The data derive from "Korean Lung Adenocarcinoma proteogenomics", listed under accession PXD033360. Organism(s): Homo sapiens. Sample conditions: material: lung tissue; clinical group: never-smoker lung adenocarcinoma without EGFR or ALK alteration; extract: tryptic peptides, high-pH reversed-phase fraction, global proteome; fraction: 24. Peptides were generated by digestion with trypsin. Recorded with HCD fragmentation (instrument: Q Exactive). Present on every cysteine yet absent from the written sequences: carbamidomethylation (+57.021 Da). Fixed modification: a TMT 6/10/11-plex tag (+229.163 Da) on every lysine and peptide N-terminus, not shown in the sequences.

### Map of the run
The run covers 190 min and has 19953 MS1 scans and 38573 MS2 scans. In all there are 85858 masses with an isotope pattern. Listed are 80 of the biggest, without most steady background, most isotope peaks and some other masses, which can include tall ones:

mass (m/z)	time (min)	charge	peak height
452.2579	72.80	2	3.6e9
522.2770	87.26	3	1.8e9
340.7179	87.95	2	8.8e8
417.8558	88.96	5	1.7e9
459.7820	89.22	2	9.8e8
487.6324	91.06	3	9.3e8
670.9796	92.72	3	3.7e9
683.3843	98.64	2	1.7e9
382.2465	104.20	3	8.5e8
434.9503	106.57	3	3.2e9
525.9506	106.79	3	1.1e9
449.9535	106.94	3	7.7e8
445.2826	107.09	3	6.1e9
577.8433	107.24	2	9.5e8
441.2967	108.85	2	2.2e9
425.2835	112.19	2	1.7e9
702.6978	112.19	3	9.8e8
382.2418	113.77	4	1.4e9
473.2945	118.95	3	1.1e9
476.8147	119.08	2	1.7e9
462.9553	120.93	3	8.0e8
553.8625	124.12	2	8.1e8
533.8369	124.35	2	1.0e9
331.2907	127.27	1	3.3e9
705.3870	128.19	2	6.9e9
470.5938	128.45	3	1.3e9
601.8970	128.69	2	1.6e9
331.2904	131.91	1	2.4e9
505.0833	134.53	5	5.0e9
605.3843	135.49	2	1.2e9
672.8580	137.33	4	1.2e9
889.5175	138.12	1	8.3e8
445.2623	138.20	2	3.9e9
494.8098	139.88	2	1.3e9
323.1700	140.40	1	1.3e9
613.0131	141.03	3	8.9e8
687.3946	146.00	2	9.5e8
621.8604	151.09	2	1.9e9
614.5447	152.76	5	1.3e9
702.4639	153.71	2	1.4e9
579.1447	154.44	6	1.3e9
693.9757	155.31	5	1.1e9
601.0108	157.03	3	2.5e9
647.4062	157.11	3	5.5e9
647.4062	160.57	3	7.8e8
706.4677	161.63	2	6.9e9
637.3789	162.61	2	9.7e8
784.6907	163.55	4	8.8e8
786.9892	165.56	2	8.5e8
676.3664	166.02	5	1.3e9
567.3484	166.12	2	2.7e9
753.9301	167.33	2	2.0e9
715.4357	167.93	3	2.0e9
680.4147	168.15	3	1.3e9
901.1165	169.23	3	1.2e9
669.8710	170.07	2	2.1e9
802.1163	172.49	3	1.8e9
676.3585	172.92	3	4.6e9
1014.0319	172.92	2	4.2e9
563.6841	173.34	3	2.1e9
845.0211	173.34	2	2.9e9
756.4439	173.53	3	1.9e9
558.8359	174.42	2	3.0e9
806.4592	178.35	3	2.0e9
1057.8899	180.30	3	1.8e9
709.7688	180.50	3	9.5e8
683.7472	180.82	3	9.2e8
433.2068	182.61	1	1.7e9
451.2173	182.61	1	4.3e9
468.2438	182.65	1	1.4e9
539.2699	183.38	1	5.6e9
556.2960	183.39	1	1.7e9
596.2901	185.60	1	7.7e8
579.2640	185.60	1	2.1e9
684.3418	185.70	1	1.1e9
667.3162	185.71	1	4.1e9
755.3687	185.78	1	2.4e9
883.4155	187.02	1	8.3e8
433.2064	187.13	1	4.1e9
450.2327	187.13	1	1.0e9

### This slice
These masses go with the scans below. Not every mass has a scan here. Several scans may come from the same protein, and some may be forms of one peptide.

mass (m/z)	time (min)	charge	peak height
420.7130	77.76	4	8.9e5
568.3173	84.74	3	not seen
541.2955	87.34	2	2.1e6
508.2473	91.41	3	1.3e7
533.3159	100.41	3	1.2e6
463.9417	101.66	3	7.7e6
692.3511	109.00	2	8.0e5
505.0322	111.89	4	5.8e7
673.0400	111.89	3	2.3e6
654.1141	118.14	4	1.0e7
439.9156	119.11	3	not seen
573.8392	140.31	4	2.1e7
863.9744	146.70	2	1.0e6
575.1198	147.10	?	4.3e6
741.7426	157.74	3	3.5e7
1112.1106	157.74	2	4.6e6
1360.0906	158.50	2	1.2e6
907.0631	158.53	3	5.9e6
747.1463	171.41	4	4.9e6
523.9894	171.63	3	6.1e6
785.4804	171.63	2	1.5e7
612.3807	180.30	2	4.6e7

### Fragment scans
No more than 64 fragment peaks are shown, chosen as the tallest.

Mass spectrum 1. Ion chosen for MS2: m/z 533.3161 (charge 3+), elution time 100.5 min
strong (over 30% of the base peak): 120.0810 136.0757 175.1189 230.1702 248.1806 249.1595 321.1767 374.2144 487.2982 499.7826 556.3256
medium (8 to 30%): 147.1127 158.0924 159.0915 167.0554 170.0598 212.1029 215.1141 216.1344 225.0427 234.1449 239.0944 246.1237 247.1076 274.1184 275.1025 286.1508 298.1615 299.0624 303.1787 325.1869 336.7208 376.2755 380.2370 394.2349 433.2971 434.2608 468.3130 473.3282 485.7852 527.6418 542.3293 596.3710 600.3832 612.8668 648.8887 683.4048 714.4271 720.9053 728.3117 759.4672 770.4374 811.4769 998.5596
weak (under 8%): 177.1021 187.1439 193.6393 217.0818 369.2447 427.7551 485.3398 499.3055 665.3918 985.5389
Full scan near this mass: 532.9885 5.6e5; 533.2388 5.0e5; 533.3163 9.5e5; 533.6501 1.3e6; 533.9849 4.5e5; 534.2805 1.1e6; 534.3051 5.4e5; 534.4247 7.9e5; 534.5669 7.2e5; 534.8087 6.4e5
Assignments: y1-NH3 = 158.0924; y1 = 175.1189; b1 2+ = 193.6393; y2-NH3 = 215.1141; intact tag = 230.1702; y3-NH3 = 286.1508; y3 = 303.1787; PNL internal = 325.1869; y4 = 374.2144; b5 2+ = 394.2349; b2-NH3 = 468.3130; b2 = 485.3398; y5 = 487.2982; b7 2+ = 499.7826; precursor-NH3 3+ = 527.6418; b8 2+ = 556.3256; b3-NH3 = 596.3710; y6 = 600.3832; b9 2+ = 612.8668; b4-NH3 = 683.4048; y7 = 714.4271; b5-NH3 = 770.4374; y8 = 811.4769; y10 = 985.5389; b7 = 998.5596
Peptide call: RVQSSPNLLAAGR, probability 99%
Source protein: Isoform 9 of Sorbin and SH3 domain-containing protein 2 (SORBS2, O94875-9) (or a close relative)

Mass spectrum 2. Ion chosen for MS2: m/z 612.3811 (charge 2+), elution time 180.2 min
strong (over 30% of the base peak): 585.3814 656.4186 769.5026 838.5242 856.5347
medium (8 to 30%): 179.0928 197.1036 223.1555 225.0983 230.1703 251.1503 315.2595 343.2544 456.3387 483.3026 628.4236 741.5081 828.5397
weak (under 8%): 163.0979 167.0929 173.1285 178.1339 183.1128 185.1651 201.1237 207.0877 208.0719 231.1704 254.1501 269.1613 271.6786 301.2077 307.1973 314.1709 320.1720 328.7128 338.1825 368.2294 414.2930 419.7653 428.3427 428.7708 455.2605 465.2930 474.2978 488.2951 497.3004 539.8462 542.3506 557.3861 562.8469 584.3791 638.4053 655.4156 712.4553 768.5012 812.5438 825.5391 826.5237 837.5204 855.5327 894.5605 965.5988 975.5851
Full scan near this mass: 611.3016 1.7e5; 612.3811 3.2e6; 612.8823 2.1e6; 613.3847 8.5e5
Assignments: LS-CO internal = 173.1285; LS-H2O internal = 183.1128; SH-CO internal = 197.1036; LS internal = 201.1237; SH-H2O internal = 207.0877; HL-CO internal = 223.1555; SH internal = 225.0983; intact tag = 230.1703; y2 = 231.1704; HL internal = 251.1503; LEA internal = 314.1709; a1 = 315.2595; LSH-H2O internal = 320.1720; LSH internal = 338.1825; b1 = 343.2544; y3 = 368.2294; a2 = 428.3427; y4 = 455.2605; b2 = 456.3387; b7-H2O 2+ = 488.2951; b7 2+ = 497.3004; a3 = 557.3861; b3 = 585.3814; a4 = 628.4236; b4-H2O = 638.4053; b4 = 656.4186; a5 = 741.5081; b5 = 769.5026; a6 = 828.5397; b6-H2O = 838.5242; b6 = 856.5347; b7-H2O = 975.5851
Peptide call: LLEALSHLV, probability 99%
Source protein: Secretoglobin family 3A member 2 (SCGB3A2, Q96PL1)

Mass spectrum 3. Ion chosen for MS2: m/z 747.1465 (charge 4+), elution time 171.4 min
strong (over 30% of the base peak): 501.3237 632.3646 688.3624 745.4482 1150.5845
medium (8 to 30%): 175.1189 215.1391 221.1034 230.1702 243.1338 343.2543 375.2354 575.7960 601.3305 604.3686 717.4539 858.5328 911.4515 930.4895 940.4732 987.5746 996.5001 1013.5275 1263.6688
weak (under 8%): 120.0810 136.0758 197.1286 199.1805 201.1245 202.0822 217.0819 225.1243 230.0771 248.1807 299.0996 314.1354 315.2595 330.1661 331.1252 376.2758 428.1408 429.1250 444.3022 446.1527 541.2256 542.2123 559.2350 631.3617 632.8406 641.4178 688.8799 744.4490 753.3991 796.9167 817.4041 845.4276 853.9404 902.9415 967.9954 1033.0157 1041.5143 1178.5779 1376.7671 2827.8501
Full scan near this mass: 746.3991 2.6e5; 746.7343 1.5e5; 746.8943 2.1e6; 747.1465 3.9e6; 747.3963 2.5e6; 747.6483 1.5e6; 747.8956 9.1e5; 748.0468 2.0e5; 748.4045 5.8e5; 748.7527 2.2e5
Assignments: y1 = 175.1189; SL internal = 201.1245; NS internal = 202.0822; LE-CO internal = 215.1391; SE internal = 217.0819; LE-H2O internal = 225.1243; DN internal = 230.0771; intact tag = 230.1702; LE internal = 243.1338; ESP internal = 314.1354; a1 = 315.2595; SEL internal = 330.1661; NSE internal = 331.1252; b1 = 343.2543; y3 = 375.2354; b2 = 444.3022; DNSE internal = 446.1527; b3 = 501.3237; y5 = 601.3305; a4 = 604.3686; b4 = 632.3646; y6 = 688.3624; a5 = 717.4539; b5 = 745.4482; y7 = 817.4041; b6 = 858.5328; y8 = 930.4895; b7 = 987.5746; y9-CH4SO = 1013.5275; y10-CH4SO = 1150.5845; y11-CH4SO = 1263.6688
Peptide call: ITGMLLEIDNSELLHM(+15.99)LESPESLR, probability 90%
Source protein: Polyadenylate-binding protein 1 (PABPC1, P11940) (or a close relative)

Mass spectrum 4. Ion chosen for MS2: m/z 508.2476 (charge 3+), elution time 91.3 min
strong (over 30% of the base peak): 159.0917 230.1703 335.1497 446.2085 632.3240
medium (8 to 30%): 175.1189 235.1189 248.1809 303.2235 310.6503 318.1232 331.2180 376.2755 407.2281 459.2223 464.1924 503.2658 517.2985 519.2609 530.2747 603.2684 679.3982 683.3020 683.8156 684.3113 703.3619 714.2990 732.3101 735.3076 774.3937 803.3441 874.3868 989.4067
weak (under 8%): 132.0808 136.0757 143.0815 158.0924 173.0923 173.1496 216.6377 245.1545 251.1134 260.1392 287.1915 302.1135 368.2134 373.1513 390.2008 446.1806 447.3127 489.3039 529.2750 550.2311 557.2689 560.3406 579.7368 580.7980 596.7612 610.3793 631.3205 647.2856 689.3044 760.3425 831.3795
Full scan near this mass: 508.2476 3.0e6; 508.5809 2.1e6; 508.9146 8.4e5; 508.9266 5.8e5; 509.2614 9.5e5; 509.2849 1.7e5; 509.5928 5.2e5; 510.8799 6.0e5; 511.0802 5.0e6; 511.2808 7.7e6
Assignments: AA internal = 143.0815; y1-NH3 = 158.0924; Imm-W = 159.0917; y1 = 175.1189; intact tag = 230.1703; WD internal = 302.1135; a1 = 303.2235; y4 2+ = 310.6503; y2-NH3 = 318.1232; b1 = 331.2180; y2 = 335.1497; WDA internal = 373.1513; y3-H2O = 446.1806; y7 2+ = 446.2085; y3 = 464.1924; a2 = 489.3039; b2 = 517.2985; b7 2+ = 530.2747; y9 2+ = 596.7612; y4-NH3 = 603.2684; b3 = 632.3240; b4 = 703.3619; y5-NH3 = 732.3101; b5 = 774.3937; y6-NH3 = 803.3441; y7-NH3 = 874.3868; y8-NH3 = 989.4067
Peptide call: TWDAAERECR, probability 99%
Source protein: Versican core protein (VCAN, P13611)

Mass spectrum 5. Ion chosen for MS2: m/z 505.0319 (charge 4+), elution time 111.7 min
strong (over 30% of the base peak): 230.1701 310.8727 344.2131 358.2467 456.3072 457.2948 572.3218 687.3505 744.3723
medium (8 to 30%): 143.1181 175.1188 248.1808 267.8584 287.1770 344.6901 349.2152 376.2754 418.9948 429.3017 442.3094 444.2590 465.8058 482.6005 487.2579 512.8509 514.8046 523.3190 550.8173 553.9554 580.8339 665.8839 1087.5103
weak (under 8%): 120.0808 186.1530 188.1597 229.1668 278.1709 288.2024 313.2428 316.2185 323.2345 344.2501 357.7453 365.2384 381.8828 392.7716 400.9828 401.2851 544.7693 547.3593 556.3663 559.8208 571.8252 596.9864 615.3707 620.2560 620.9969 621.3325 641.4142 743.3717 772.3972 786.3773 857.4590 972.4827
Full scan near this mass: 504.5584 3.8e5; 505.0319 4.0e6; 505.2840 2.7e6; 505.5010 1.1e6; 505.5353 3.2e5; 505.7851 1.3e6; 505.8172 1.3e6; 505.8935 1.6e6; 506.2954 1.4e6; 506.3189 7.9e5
Assignments: intact tag = 230.1701; y4 3+ = 267.8584; y5 3+ = 310.8727; a1 = 316.2185; y3 2+ = 323.2345; b1 = 344.2131; y6 3+ = 349.2152; y1 = 376.2754; y4-NH3 2+ = 392.7716; y4 2+ = 401.2851; a2 = 429.3017; y9 3+ = 444.2590; b2 = 457.2948; y5 2+ = 465.8058; y10 3+ = 482.6005; y6-NH3 2+ = 514.8046; y6 2+ = 523.3190; y7-H2O 2+ = 571.8252; b3 = 572.3218; y7 2+ = 580.8339; y9 2+ = 665.8839; b4 = 687.3505; b11 2+ = 743.3717; b5 = 744.3723; y11-NH3 2+ = 772.3972; b6 = 857.4590; b7 = 972.4827; b8 = 1087.5103
Peptide call: NLDDGIDDERLRK, probability 99%
Source protein: Polyadenylate-binding protein 1 (PABPC1, P11940) (or a close relative)

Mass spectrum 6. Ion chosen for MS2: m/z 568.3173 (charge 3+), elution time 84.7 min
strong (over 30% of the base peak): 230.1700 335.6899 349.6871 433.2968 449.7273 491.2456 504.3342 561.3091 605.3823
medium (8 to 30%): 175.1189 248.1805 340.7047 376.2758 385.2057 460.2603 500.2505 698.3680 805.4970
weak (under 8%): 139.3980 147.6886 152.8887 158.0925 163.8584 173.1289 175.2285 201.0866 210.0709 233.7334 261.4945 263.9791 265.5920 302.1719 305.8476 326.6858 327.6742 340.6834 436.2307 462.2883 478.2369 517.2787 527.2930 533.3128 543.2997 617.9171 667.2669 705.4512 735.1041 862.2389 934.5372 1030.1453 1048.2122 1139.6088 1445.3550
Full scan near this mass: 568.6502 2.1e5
Assignments: AE internal = 201.0866; intact tag = 230.1700; TVT internal = 302.1719; b4-H2O 2+ = 340.6834; b4 2+ = 349.6871; y1 = 376.2758; b5 2+ = 385.2057; y2 = 433.2968; b6 2+ = 449.7273; b2 = 460.2603; b7-H2O 2+ = 491.2456; b7 2+ = 500.2505; y3 = 504.3342; a3 = 533.3128; b3-H2O = 543.2997; b3 = 561.3091; y4 = 605.3823; b4 = 698.3680; y6 = 805.4970; y7 = 934.5372
Peptide call: TETHAETVTAGK, probability 99%
Source protein: Transcription factor 20 (TCF20, Q9UGU0)

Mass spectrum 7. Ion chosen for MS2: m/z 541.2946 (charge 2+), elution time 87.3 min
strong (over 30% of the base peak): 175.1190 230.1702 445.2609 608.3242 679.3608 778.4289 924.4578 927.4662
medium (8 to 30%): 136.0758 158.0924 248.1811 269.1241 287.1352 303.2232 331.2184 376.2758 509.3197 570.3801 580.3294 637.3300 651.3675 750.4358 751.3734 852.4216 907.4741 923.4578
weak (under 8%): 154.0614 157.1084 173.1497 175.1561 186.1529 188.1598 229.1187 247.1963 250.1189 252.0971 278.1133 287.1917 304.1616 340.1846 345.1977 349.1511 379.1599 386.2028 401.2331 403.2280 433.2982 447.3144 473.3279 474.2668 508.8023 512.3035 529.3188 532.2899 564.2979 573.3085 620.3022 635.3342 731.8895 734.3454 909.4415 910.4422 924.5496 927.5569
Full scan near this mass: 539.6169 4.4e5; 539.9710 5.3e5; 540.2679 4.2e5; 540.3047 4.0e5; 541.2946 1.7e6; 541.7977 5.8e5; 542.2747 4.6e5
Assignments: Imm-Y = 136.0758; y1-H2O = 157.1084; y1-NH3 = 158.0924; y1 = 175.1190; VE internal = 229.1187; intact tag = 230.1702; NY-CO internal = 250.1189; NY internal = 278.1133; y2-NH3 = 287.1352; a1 = 303.2232; y2 = 304.1616; b1 = 331.2184; NYA internal = 349.1511; y3-NH3 = 386.2028; y3 = 403.2280; b2 = 445.2609; y4 = 474.2668; precursor-H2O 2+ = 532.2899; a3 = 580.3294; b3 = 608.3242; y5-NH3 = 620.3022; y5 = 637.3300; a4 = 651.3675; b4 = 679.3608; y6-NH3 = 734.3454; a5 = 750.4358; y6 = 751.3734; b5 = 778.4289; b6 = 907.4741
Peptide call: TNYAVER, probability 99%
Source protein: Transducin beta-like protein 3 (TBL3, Q12788)

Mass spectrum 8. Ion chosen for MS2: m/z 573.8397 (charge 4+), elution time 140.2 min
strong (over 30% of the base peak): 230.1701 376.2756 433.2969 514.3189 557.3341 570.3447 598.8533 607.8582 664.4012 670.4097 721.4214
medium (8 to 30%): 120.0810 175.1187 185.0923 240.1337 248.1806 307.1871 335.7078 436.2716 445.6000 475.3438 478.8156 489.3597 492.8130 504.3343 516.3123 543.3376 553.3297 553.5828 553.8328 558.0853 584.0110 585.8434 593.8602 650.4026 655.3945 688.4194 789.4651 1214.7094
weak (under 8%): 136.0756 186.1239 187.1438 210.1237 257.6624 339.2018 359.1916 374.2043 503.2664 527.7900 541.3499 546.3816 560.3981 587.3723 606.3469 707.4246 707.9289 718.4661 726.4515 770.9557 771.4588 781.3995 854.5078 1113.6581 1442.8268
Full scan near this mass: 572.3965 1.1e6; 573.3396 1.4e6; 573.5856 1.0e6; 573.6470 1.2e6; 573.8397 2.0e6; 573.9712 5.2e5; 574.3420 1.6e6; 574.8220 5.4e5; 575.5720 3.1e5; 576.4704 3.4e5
Assignments: Imm-F = 120.0810; intact tag = 230.1701; b3-NH3 2+ = 307.1871; PLQ internal = 339.2018; y1 = 376.2756; y2 = 433.2969; b5 2+ = 436.2716; b6 2+ = 492.8130; y3 = 504.3343; b2-NH3 = 516.3123; b7 2+ = 557.3341; y4-CH4SO = 587.3723; b8-H2O 2+ = 598.8533; b8 2+ = 607.8582; b9-H2O 2+ = 655.3945; b9 2+ = 664.4012; y5-CH4SO = 688.4194; b10 2+ = 721.4214; b4-NH3 = 726.4515; b11 2+ = 770.9557; b11 2+ isotope = 771.4588; b5-NH3 = 854.5078; b7 = 1113.6581; b8 = 1214.7094
Peptide call: FRPLQLETINVTM(+15.99)AGK, probability 90%
Source protein: ATP-dependent DNA helicase Q1 (RECQL, P46063)

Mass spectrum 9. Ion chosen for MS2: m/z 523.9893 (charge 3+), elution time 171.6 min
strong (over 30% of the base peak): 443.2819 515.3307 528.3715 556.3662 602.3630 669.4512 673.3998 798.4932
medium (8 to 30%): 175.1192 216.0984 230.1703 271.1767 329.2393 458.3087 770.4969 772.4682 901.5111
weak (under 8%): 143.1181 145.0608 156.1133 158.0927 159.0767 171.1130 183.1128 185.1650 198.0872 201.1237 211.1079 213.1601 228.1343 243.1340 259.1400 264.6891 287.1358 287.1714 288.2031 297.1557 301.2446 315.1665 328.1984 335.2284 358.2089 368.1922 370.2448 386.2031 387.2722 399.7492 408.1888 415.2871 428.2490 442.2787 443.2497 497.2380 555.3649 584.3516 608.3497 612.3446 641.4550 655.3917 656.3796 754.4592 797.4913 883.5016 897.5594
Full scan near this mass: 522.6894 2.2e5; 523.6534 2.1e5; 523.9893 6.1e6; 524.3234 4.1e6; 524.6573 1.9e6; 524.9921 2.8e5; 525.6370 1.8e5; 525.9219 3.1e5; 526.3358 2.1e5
Assignments: VA-CO internal = 143.1181; SG internal = 145.0608; y1-NH3 = 158.0927; AS internal = 159.0767; VA internal = 171.1130; y1 = 175.1192; VL-CO internal = 185.1650; ASG-H2O internal = 198.0872; VL internal = 213.1601; ASG internal = 216.0984; NI internal = 228.1343; intact tag = 230.1703; LE internal = 243.1340; y2-NH3 = 271.1767; ASGA internal = 287.1358; y2 = 288.2031; a1 = 301.2446; VASG internal = 315.1665; y7-H2O 2+ = 328.1984; b1 = 329.2393; y3-NH3 = 370.2448; y3 = 387.2722; a2 = 415.2871; b2 = 443.2819; y4 = 458.3087; y5 = 515.3307; a3 = 528.3715; b3 = 556.3662; y6-H2O = 584.3516; y6 = 602.3630; a4 = 641.4550; y7-H2O = 655.3917; y7-NH3 = 656.3796; b4 = 669.4512; y7 = 673.3998; y8-H2O = 754.4592; a5 = 770.4969; y8 = 772.4682; b5 = 798.4932; y9-H2O = 883.5016; b6 = 897.5594; y9 = 901.5111
Peptide call: VNILEVASGAVLR, probability 99%
Source protein: Transducin beta-like protein 3 (TBL3, Q12788)

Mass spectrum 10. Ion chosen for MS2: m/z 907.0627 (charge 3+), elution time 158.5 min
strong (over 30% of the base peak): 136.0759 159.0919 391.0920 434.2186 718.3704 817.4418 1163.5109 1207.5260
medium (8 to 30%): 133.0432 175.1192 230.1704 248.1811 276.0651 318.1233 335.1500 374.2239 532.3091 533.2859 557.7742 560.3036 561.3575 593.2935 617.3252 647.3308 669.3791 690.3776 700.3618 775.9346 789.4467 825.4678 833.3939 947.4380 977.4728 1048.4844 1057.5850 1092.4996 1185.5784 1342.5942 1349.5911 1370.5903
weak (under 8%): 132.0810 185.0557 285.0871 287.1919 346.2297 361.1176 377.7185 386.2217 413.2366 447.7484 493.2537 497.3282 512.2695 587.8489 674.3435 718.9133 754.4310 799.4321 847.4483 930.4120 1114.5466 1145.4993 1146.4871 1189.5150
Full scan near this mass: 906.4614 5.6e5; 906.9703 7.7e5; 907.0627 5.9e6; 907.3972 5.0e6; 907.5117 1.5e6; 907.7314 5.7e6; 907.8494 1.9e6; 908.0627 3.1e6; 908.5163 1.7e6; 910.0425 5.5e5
Assignments: Imm-C(cam) = 133.0432; Imm-Y = 136.0759; Imm-W = 159.0919; y1 = 175.1192; intact tag = 230.1704; CD internal = 276.0651; b1 = 287.1919; y2-NH3 = 318.1233; y2 = 335.1500; a2 = 346.2297; b2 = 374.2239; CDD internal = 391.0920; y3 = 434.2186; a3 = 532.3091; y4 = 533.2859; b3 = 560.3036; b4 = 617.3252; y5 = 647.3308; a5 = 690.3776; b5-H2O = 700.3618; b5 = 718.3704; a6 = 789.4467; b6-H2O = 799.4321; b6 = 817.4418; y7 = 833.3939; y8-NH3 = 930.4120; y8 = 947.4380; b7 = 977.4728; y9 = 1048.4844; b8 = 1092.4996; y10-H2O = 1145.4993; y10-NH3 = 1146.4871; y10 = 1163.5109; b9-H2O = 1189.5150; b9 = 1207.5260; a10 = 1342.5942; y11 = 1349.5911; b10 = 1370.5903
Peptide call: GSWGTVCDDYWDTNDANVVCR, probability 95%
Source protein: Scavenger receptor cysteine-rich domain-containing protein DMBT1 (DMBT1, Q9UGM3)

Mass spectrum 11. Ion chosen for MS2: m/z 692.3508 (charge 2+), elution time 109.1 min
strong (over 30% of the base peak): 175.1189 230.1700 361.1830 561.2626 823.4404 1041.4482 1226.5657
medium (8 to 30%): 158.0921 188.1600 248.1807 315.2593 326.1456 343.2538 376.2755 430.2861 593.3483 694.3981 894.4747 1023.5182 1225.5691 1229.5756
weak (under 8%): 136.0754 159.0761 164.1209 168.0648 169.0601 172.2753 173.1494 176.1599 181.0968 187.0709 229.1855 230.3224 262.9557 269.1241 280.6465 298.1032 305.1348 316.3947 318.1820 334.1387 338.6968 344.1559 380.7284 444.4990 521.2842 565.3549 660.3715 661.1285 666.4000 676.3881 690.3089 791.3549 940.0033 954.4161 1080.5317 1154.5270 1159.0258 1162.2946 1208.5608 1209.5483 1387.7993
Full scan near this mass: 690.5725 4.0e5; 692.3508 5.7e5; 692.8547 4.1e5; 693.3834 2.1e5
Assignments: Imm-Y = 136.0754; y1-NH3 = 158.0921; EG-CO internal = 159.0761; EG-H2O internal = 169.0601; y1 = 175.1189; EG internal = 187.0709; intact tag = 230.1700; a1 = 315.2593; b1 = 343.2538; y3-NH3 = 344.1559; y3 = 361.1830; b2 = 430.2861; y5 = 561.2626; a3 = 565.3549; b3 = 593.3483; a4 = 666.4000; b4-H2O = 676.3881; y6 = 690.3089; b4 = 694.3981; y7 = 791.3549; b5 = 823.4404; b6 = 894.4747; y8 = 954.4161; b7 = 1023.5182; y9 = 1041.4482; b8 = 1080.5317
Peptide call: LSYTEAEGER, probability 99%
Source protein: Protein cordon-bleu (COBL, O75128)

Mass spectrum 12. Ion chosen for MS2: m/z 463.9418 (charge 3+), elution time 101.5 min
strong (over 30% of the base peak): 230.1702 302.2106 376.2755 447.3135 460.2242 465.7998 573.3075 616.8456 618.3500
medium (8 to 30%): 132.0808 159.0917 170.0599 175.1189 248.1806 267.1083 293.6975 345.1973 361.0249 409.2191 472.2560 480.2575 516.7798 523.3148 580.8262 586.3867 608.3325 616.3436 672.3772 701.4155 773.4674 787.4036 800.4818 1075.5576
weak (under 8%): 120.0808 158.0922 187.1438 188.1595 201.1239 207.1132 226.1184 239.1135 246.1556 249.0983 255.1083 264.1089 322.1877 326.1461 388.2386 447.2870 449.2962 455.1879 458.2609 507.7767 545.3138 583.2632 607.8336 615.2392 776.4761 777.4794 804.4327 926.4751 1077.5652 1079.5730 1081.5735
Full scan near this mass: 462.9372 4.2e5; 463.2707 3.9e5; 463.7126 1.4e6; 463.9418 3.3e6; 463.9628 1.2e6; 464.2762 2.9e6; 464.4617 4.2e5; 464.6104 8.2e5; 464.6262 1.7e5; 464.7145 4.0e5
Assignments: intact tag = 230.1702; y3-NH3 2+ = 293.6975; y3 2+ = 302.2106; b1 = 345.1973; y1 = 376.2755; y2 = 447.3135; b2 = 460.2242; y6 2+ = 465.7998; b6 2+ = 472.2560; b7 2+ = 507.7767; y7 2+ = 523.3148; a3 = 545.3138; b3 = 573.3075; y3-NH3 = 586.3867; b4 = 672.3772; y4-NH3 = 701.4155; b5 = 787.4036; y5-NH3 = 800.4818; b6-NH3 = 926.4751
Peptide call: DDIVDRAK, probability 99%
Source protein: Glycine--tRNA ligase (GARS1, P41250)

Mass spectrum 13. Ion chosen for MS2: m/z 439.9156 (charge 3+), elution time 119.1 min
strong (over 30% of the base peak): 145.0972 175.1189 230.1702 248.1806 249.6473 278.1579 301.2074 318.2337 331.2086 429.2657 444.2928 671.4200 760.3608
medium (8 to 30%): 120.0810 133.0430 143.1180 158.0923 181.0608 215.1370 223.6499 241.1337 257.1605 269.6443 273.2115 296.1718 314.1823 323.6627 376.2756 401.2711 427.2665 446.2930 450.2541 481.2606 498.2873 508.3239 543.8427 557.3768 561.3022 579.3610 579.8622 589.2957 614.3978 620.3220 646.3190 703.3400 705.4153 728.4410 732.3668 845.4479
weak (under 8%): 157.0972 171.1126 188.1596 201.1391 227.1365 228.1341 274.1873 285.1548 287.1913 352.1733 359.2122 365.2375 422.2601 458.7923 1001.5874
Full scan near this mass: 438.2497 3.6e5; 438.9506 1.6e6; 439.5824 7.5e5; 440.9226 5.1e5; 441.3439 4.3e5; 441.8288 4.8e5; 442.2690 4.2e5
Assignments: Imm-C(cam) = 133.0430; GL-CO internal = 143.1180; GV internal = 157.0972; y1-NH3 = 158.0923; GL internal = 171.1126; y1 = 175.1189; GGL internal = 228.1341; intact tag = 230.1702; y2-NH3 = 257.1605; a1 = 273.2115; y2 = 274.1873; GGGL internal = 285.1548; b1 = 301.2074; y3-NH3 = 314.1823; y3 = 331.2086; a2 = 401.2711; y4-NH3 = 427.2665; b2 = 429.2657; y4 = 444.2928; y5 = 557.3768; a3 = 561.3022; b3 = 589.2957; y6 = 614.3978; b4 = 646.3190; y7 = 671.4200; b5 = 703.3400; y8 = 728.4410; a6 = 732.3668; b6 = 760.3608
Peptide call: AQCGGGLLGVR as its M+1 isotope, probability 99%
Source protein: Versican core protein (VCAN, P13611)

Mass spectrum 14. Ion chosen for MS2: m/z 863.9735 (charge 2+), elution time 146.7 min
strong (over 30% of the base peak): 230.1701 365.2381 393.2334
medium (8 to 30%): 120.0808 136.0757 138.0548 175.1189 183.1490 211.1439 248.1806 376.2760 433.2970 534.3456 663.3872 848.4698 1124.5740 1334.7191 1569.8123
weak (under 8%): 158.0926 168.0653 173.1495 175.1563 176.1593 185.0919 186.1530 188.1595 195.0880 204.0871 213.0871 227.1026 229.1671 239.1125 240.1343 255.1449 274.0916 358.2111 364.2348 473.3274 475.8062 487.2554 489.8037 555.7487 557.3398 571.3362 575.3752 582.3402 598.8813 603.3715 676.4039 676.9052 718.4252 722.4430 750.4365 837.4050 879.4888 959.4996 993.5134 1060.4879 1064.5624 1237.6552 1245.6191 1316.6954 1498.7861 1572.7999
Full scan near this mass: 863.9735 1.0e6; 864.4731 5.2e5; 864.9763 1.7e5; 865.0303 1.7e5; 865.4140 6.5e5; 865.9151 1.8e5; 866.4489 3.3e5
Assignments: Imm-F = 120.0808; Imm-Y = 136.0757; PL-CO internal = 183.1490; PL internal = 211.1439; intact tag = 230.1701; PLF internal = 358.2111; a1 = 365.2381; y1 = 376.2760; b1 = 393.2334; y2 = 433.2970; PLFE internal = 487.2554; y3 = 534.3456; a3 = 575.3752; b3 = 603.3715; y4 = 663.3872; a4 = 722.4430; b4 = 750.4365; y6 = 848.4698; b5 = 879.4888; y7-H2O = 959.4996; b7 = 1064.5624; y8 = 1124.5740; y9 = 1237.6552; y10-H2O = 1316.6954; y10 = 1334.7191
Peptide call: YPLFEGQETGK, probability 99%
Source protein: Glycine--tRNA ligase (GARS1, P41250)

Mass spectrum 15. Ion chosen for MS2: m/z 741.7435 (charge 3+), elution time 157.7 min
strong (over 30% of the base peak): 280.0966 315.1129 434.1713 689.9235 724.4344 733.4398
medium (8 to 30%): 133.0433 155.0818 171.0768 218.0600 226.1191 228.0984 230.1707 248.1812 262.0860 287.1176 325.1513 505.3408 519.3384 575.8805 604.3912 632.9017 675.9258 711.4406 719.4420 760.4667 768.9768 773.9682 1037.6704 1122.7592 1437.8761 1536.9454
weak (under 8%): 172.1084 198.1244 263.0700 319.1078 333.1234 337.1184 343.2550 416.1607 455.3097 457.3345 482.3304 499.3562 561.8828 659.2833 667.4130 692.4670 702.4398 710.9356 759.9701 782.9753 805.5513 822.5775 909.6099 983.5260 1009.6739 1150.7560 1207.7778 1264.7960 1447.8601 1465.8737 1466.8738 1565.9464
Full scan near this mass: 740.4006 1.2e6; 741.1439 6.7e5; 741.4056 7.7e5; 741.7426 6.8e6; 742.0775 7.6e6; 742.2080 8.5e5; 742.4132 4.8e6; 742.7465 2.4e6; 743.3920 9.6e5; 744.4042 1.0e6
Assignments: Imm-C(cam) = 133.0433; PG internal = 155.0818; PQ-CO internal = 198.1244; GC internal = 218.0600; PQ internal = 226.1191; intact tag = 230.1707; y2-H2O = 262.0860; y2 = 280.0966; PGC internal = 315.1129; y3-H2O = 319.1078; y3 = 337.1184; b1 = 343.2550; y4-H2O = 416.1607; y4 = 434.1713; b6 2+ = 455.3097; b2-NH3 = 482.3304; b2 = 499.3562; b7 2+ = 519.3384; b8 2+ = 575.8805; b9 2+ = 604.3912; b10 2+ = 632.9017; y6 = 659.2833; b11 2+ = 689.9235; b4-NH3 = 692.4670; b12-H2O 2+ = 724.4344; b12 2+ = 733.4398; b13-H2O 2+ = 773.9682; b13 2+ = 782.9753; b5-NH3 = 805.5513; b5 = 822.5775; b6 = 909.6099; a7 = 1009.6739; b7 = 1037.6704; a8 = 1122.7592; b8 = 1150.7560; b9 = 1207.7778; b10 = 1264.7960; a12 = 1437.8761; b12-H2O = 1447.8601; b12 = 1465.8737; b12 isotope = 1466.8738
Peptide call: LRPLLSQLGGNSVPQPGCT, probability 99%
Source protein: Rho guanine nucleotide exchange factor 1 (ARHGEF1, Q92888)

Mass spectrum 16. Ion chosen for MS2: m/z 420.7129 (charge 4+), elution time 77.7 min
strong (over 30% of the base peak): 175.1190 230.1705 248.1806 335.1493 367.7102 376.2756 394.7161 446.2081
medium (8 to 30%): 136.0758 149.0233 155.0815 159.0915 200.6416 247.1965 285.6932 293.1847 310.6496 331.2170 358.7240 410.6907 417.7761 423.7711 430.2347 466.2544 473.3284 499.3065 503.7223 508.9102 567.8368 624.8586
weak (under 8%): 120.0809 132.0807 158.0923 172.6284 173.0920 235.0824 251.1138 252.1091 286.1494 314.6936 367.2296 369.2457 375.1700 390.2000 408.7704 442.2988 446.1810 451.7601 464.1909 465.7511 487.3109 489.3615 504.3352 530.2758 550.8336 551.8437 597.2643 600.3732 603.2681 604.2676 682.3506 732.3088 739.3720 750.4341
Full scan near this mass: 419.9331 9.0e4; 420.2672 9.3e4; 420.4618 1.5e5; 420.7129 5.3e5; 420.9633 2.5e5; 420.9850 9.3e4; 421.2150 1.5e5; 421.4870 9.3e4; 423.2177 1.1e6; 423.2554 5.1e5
Assignments: y1-NH3 = 158.0923; Imm-W = 159.0915; y1 = 175.1190; intact tag = 230.1705; y4 2+ = 310.6496; y2 = 335.1493; y5 2+ = 375.1700; b4 2+ = 394.7161; y6 2+ = 410.6907; b5 2+ = 430.2347; y3-H2O = 446.1810; y7 2+ = 446.2081; y3 = 464.1909; b6 2+ = 465.7511; b6 2+ isotope = 466.2544; y8 2+ = 503.7223; b7 2+ = 530.2758; y4-NH3 = 603.2681; y4-NH3 isotope = 604.2676; y5-NH3 = 732.3088
Peptide call: RTWDAAERECR as its M+1 isotope, probability 99%
Source protein: Versican core protein (VCAN, P13611)

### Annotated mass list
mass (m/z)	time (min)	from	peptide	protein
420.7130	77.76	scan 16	RTWDAAERECR as its M+1 isotope	VCAN
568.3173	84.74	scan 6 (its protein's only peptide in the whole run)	TETHAETVTAGK	TCF20 (rests on one peptide)
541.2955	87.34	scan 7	TNYAVER	TBL3
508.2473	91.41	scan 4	TWDAAERECR	VCAN
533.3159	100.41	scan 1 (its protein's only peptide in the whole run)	RVQSSPNLLAAGR	SORBS2 (or a close relative) (rests on one peptide)
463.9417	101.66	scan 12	DDIVDRAK	GARS1
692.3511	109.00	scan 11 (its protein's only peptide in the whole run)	LSYTEAEGER	COBL (rests on one peptide)
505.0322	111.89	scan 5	NLDDGIDDERLRK	PABPC1 (or a close relative)
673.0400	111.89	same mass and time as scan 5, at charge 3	NLDDGIDDERLRK	PABPC1 (or a close relative)
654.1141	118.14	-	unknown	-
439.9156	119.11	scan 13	AQCGGGLLGVR as its M+1 isotope	VCAN
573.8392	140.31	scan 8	FRPLQLETINVTM(+15.99)AGK	RECQL
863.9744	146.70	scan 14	YPLFEGQETGK	GARS1
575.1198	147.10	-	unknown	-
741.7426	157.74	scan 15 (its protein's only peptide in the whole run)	LRPLLSQLGGNSVPQPGCT	ARHGEF1 (rests on one peptide)
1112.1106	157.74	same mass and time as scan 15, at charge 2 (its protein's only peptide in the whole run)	LRPLLSQLGGNSVPQPGCT	ARHGEF1 (rests on one peptide)
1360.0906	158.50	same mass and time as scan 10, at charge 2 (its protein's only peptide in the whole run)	GSWGTVCDDYWDTNDANVVCR	DMBT1 (rests on one peptide)
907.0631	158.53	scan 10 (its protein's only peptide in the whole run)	GSWGTVCDDYWDTNDANVVCR	DMBT1 (rests on one peptide)
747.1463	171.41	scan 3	ITGMLLEIDNSELLHM(+15.99)LESPESLR	PABPC1 (or a close relative)
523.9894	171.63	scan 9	VNILEVASGAVLR	TBL3
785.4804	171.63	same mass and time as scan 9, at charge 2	VNILEVASGAVLR	TBL3
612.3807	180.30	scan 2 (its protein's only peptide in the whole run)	LLEALSHLV	SCGB3A2 (rests on one peptide)

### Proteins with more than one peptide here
- Scans 3 and 5: 2 peptides of Polyadenylate-binding protein 1 (PABPC1, P11940). These scans cover residues 300-312 and 581-604 of its 636 residues. Each could also come from a close relative.
- Scans 4, 13 and 16: 3 peptides of Versican core protein (VCAN, P13611). These scans cover residues 313-323 and 3188-3198 of its 3396 residues.
- Scans 7 and 9: 2 peptides of Transducin beta-like protein 3 (TBL3, Q12788). These scans cover residues 13-19 and 47-59 of its 808 residues.
- Scans 12 and 14: 2 peptides of Glycine--tRNA ligase (GARS1, P41250). These scans cover residues 116-123 and 723-733 of its 739 residues.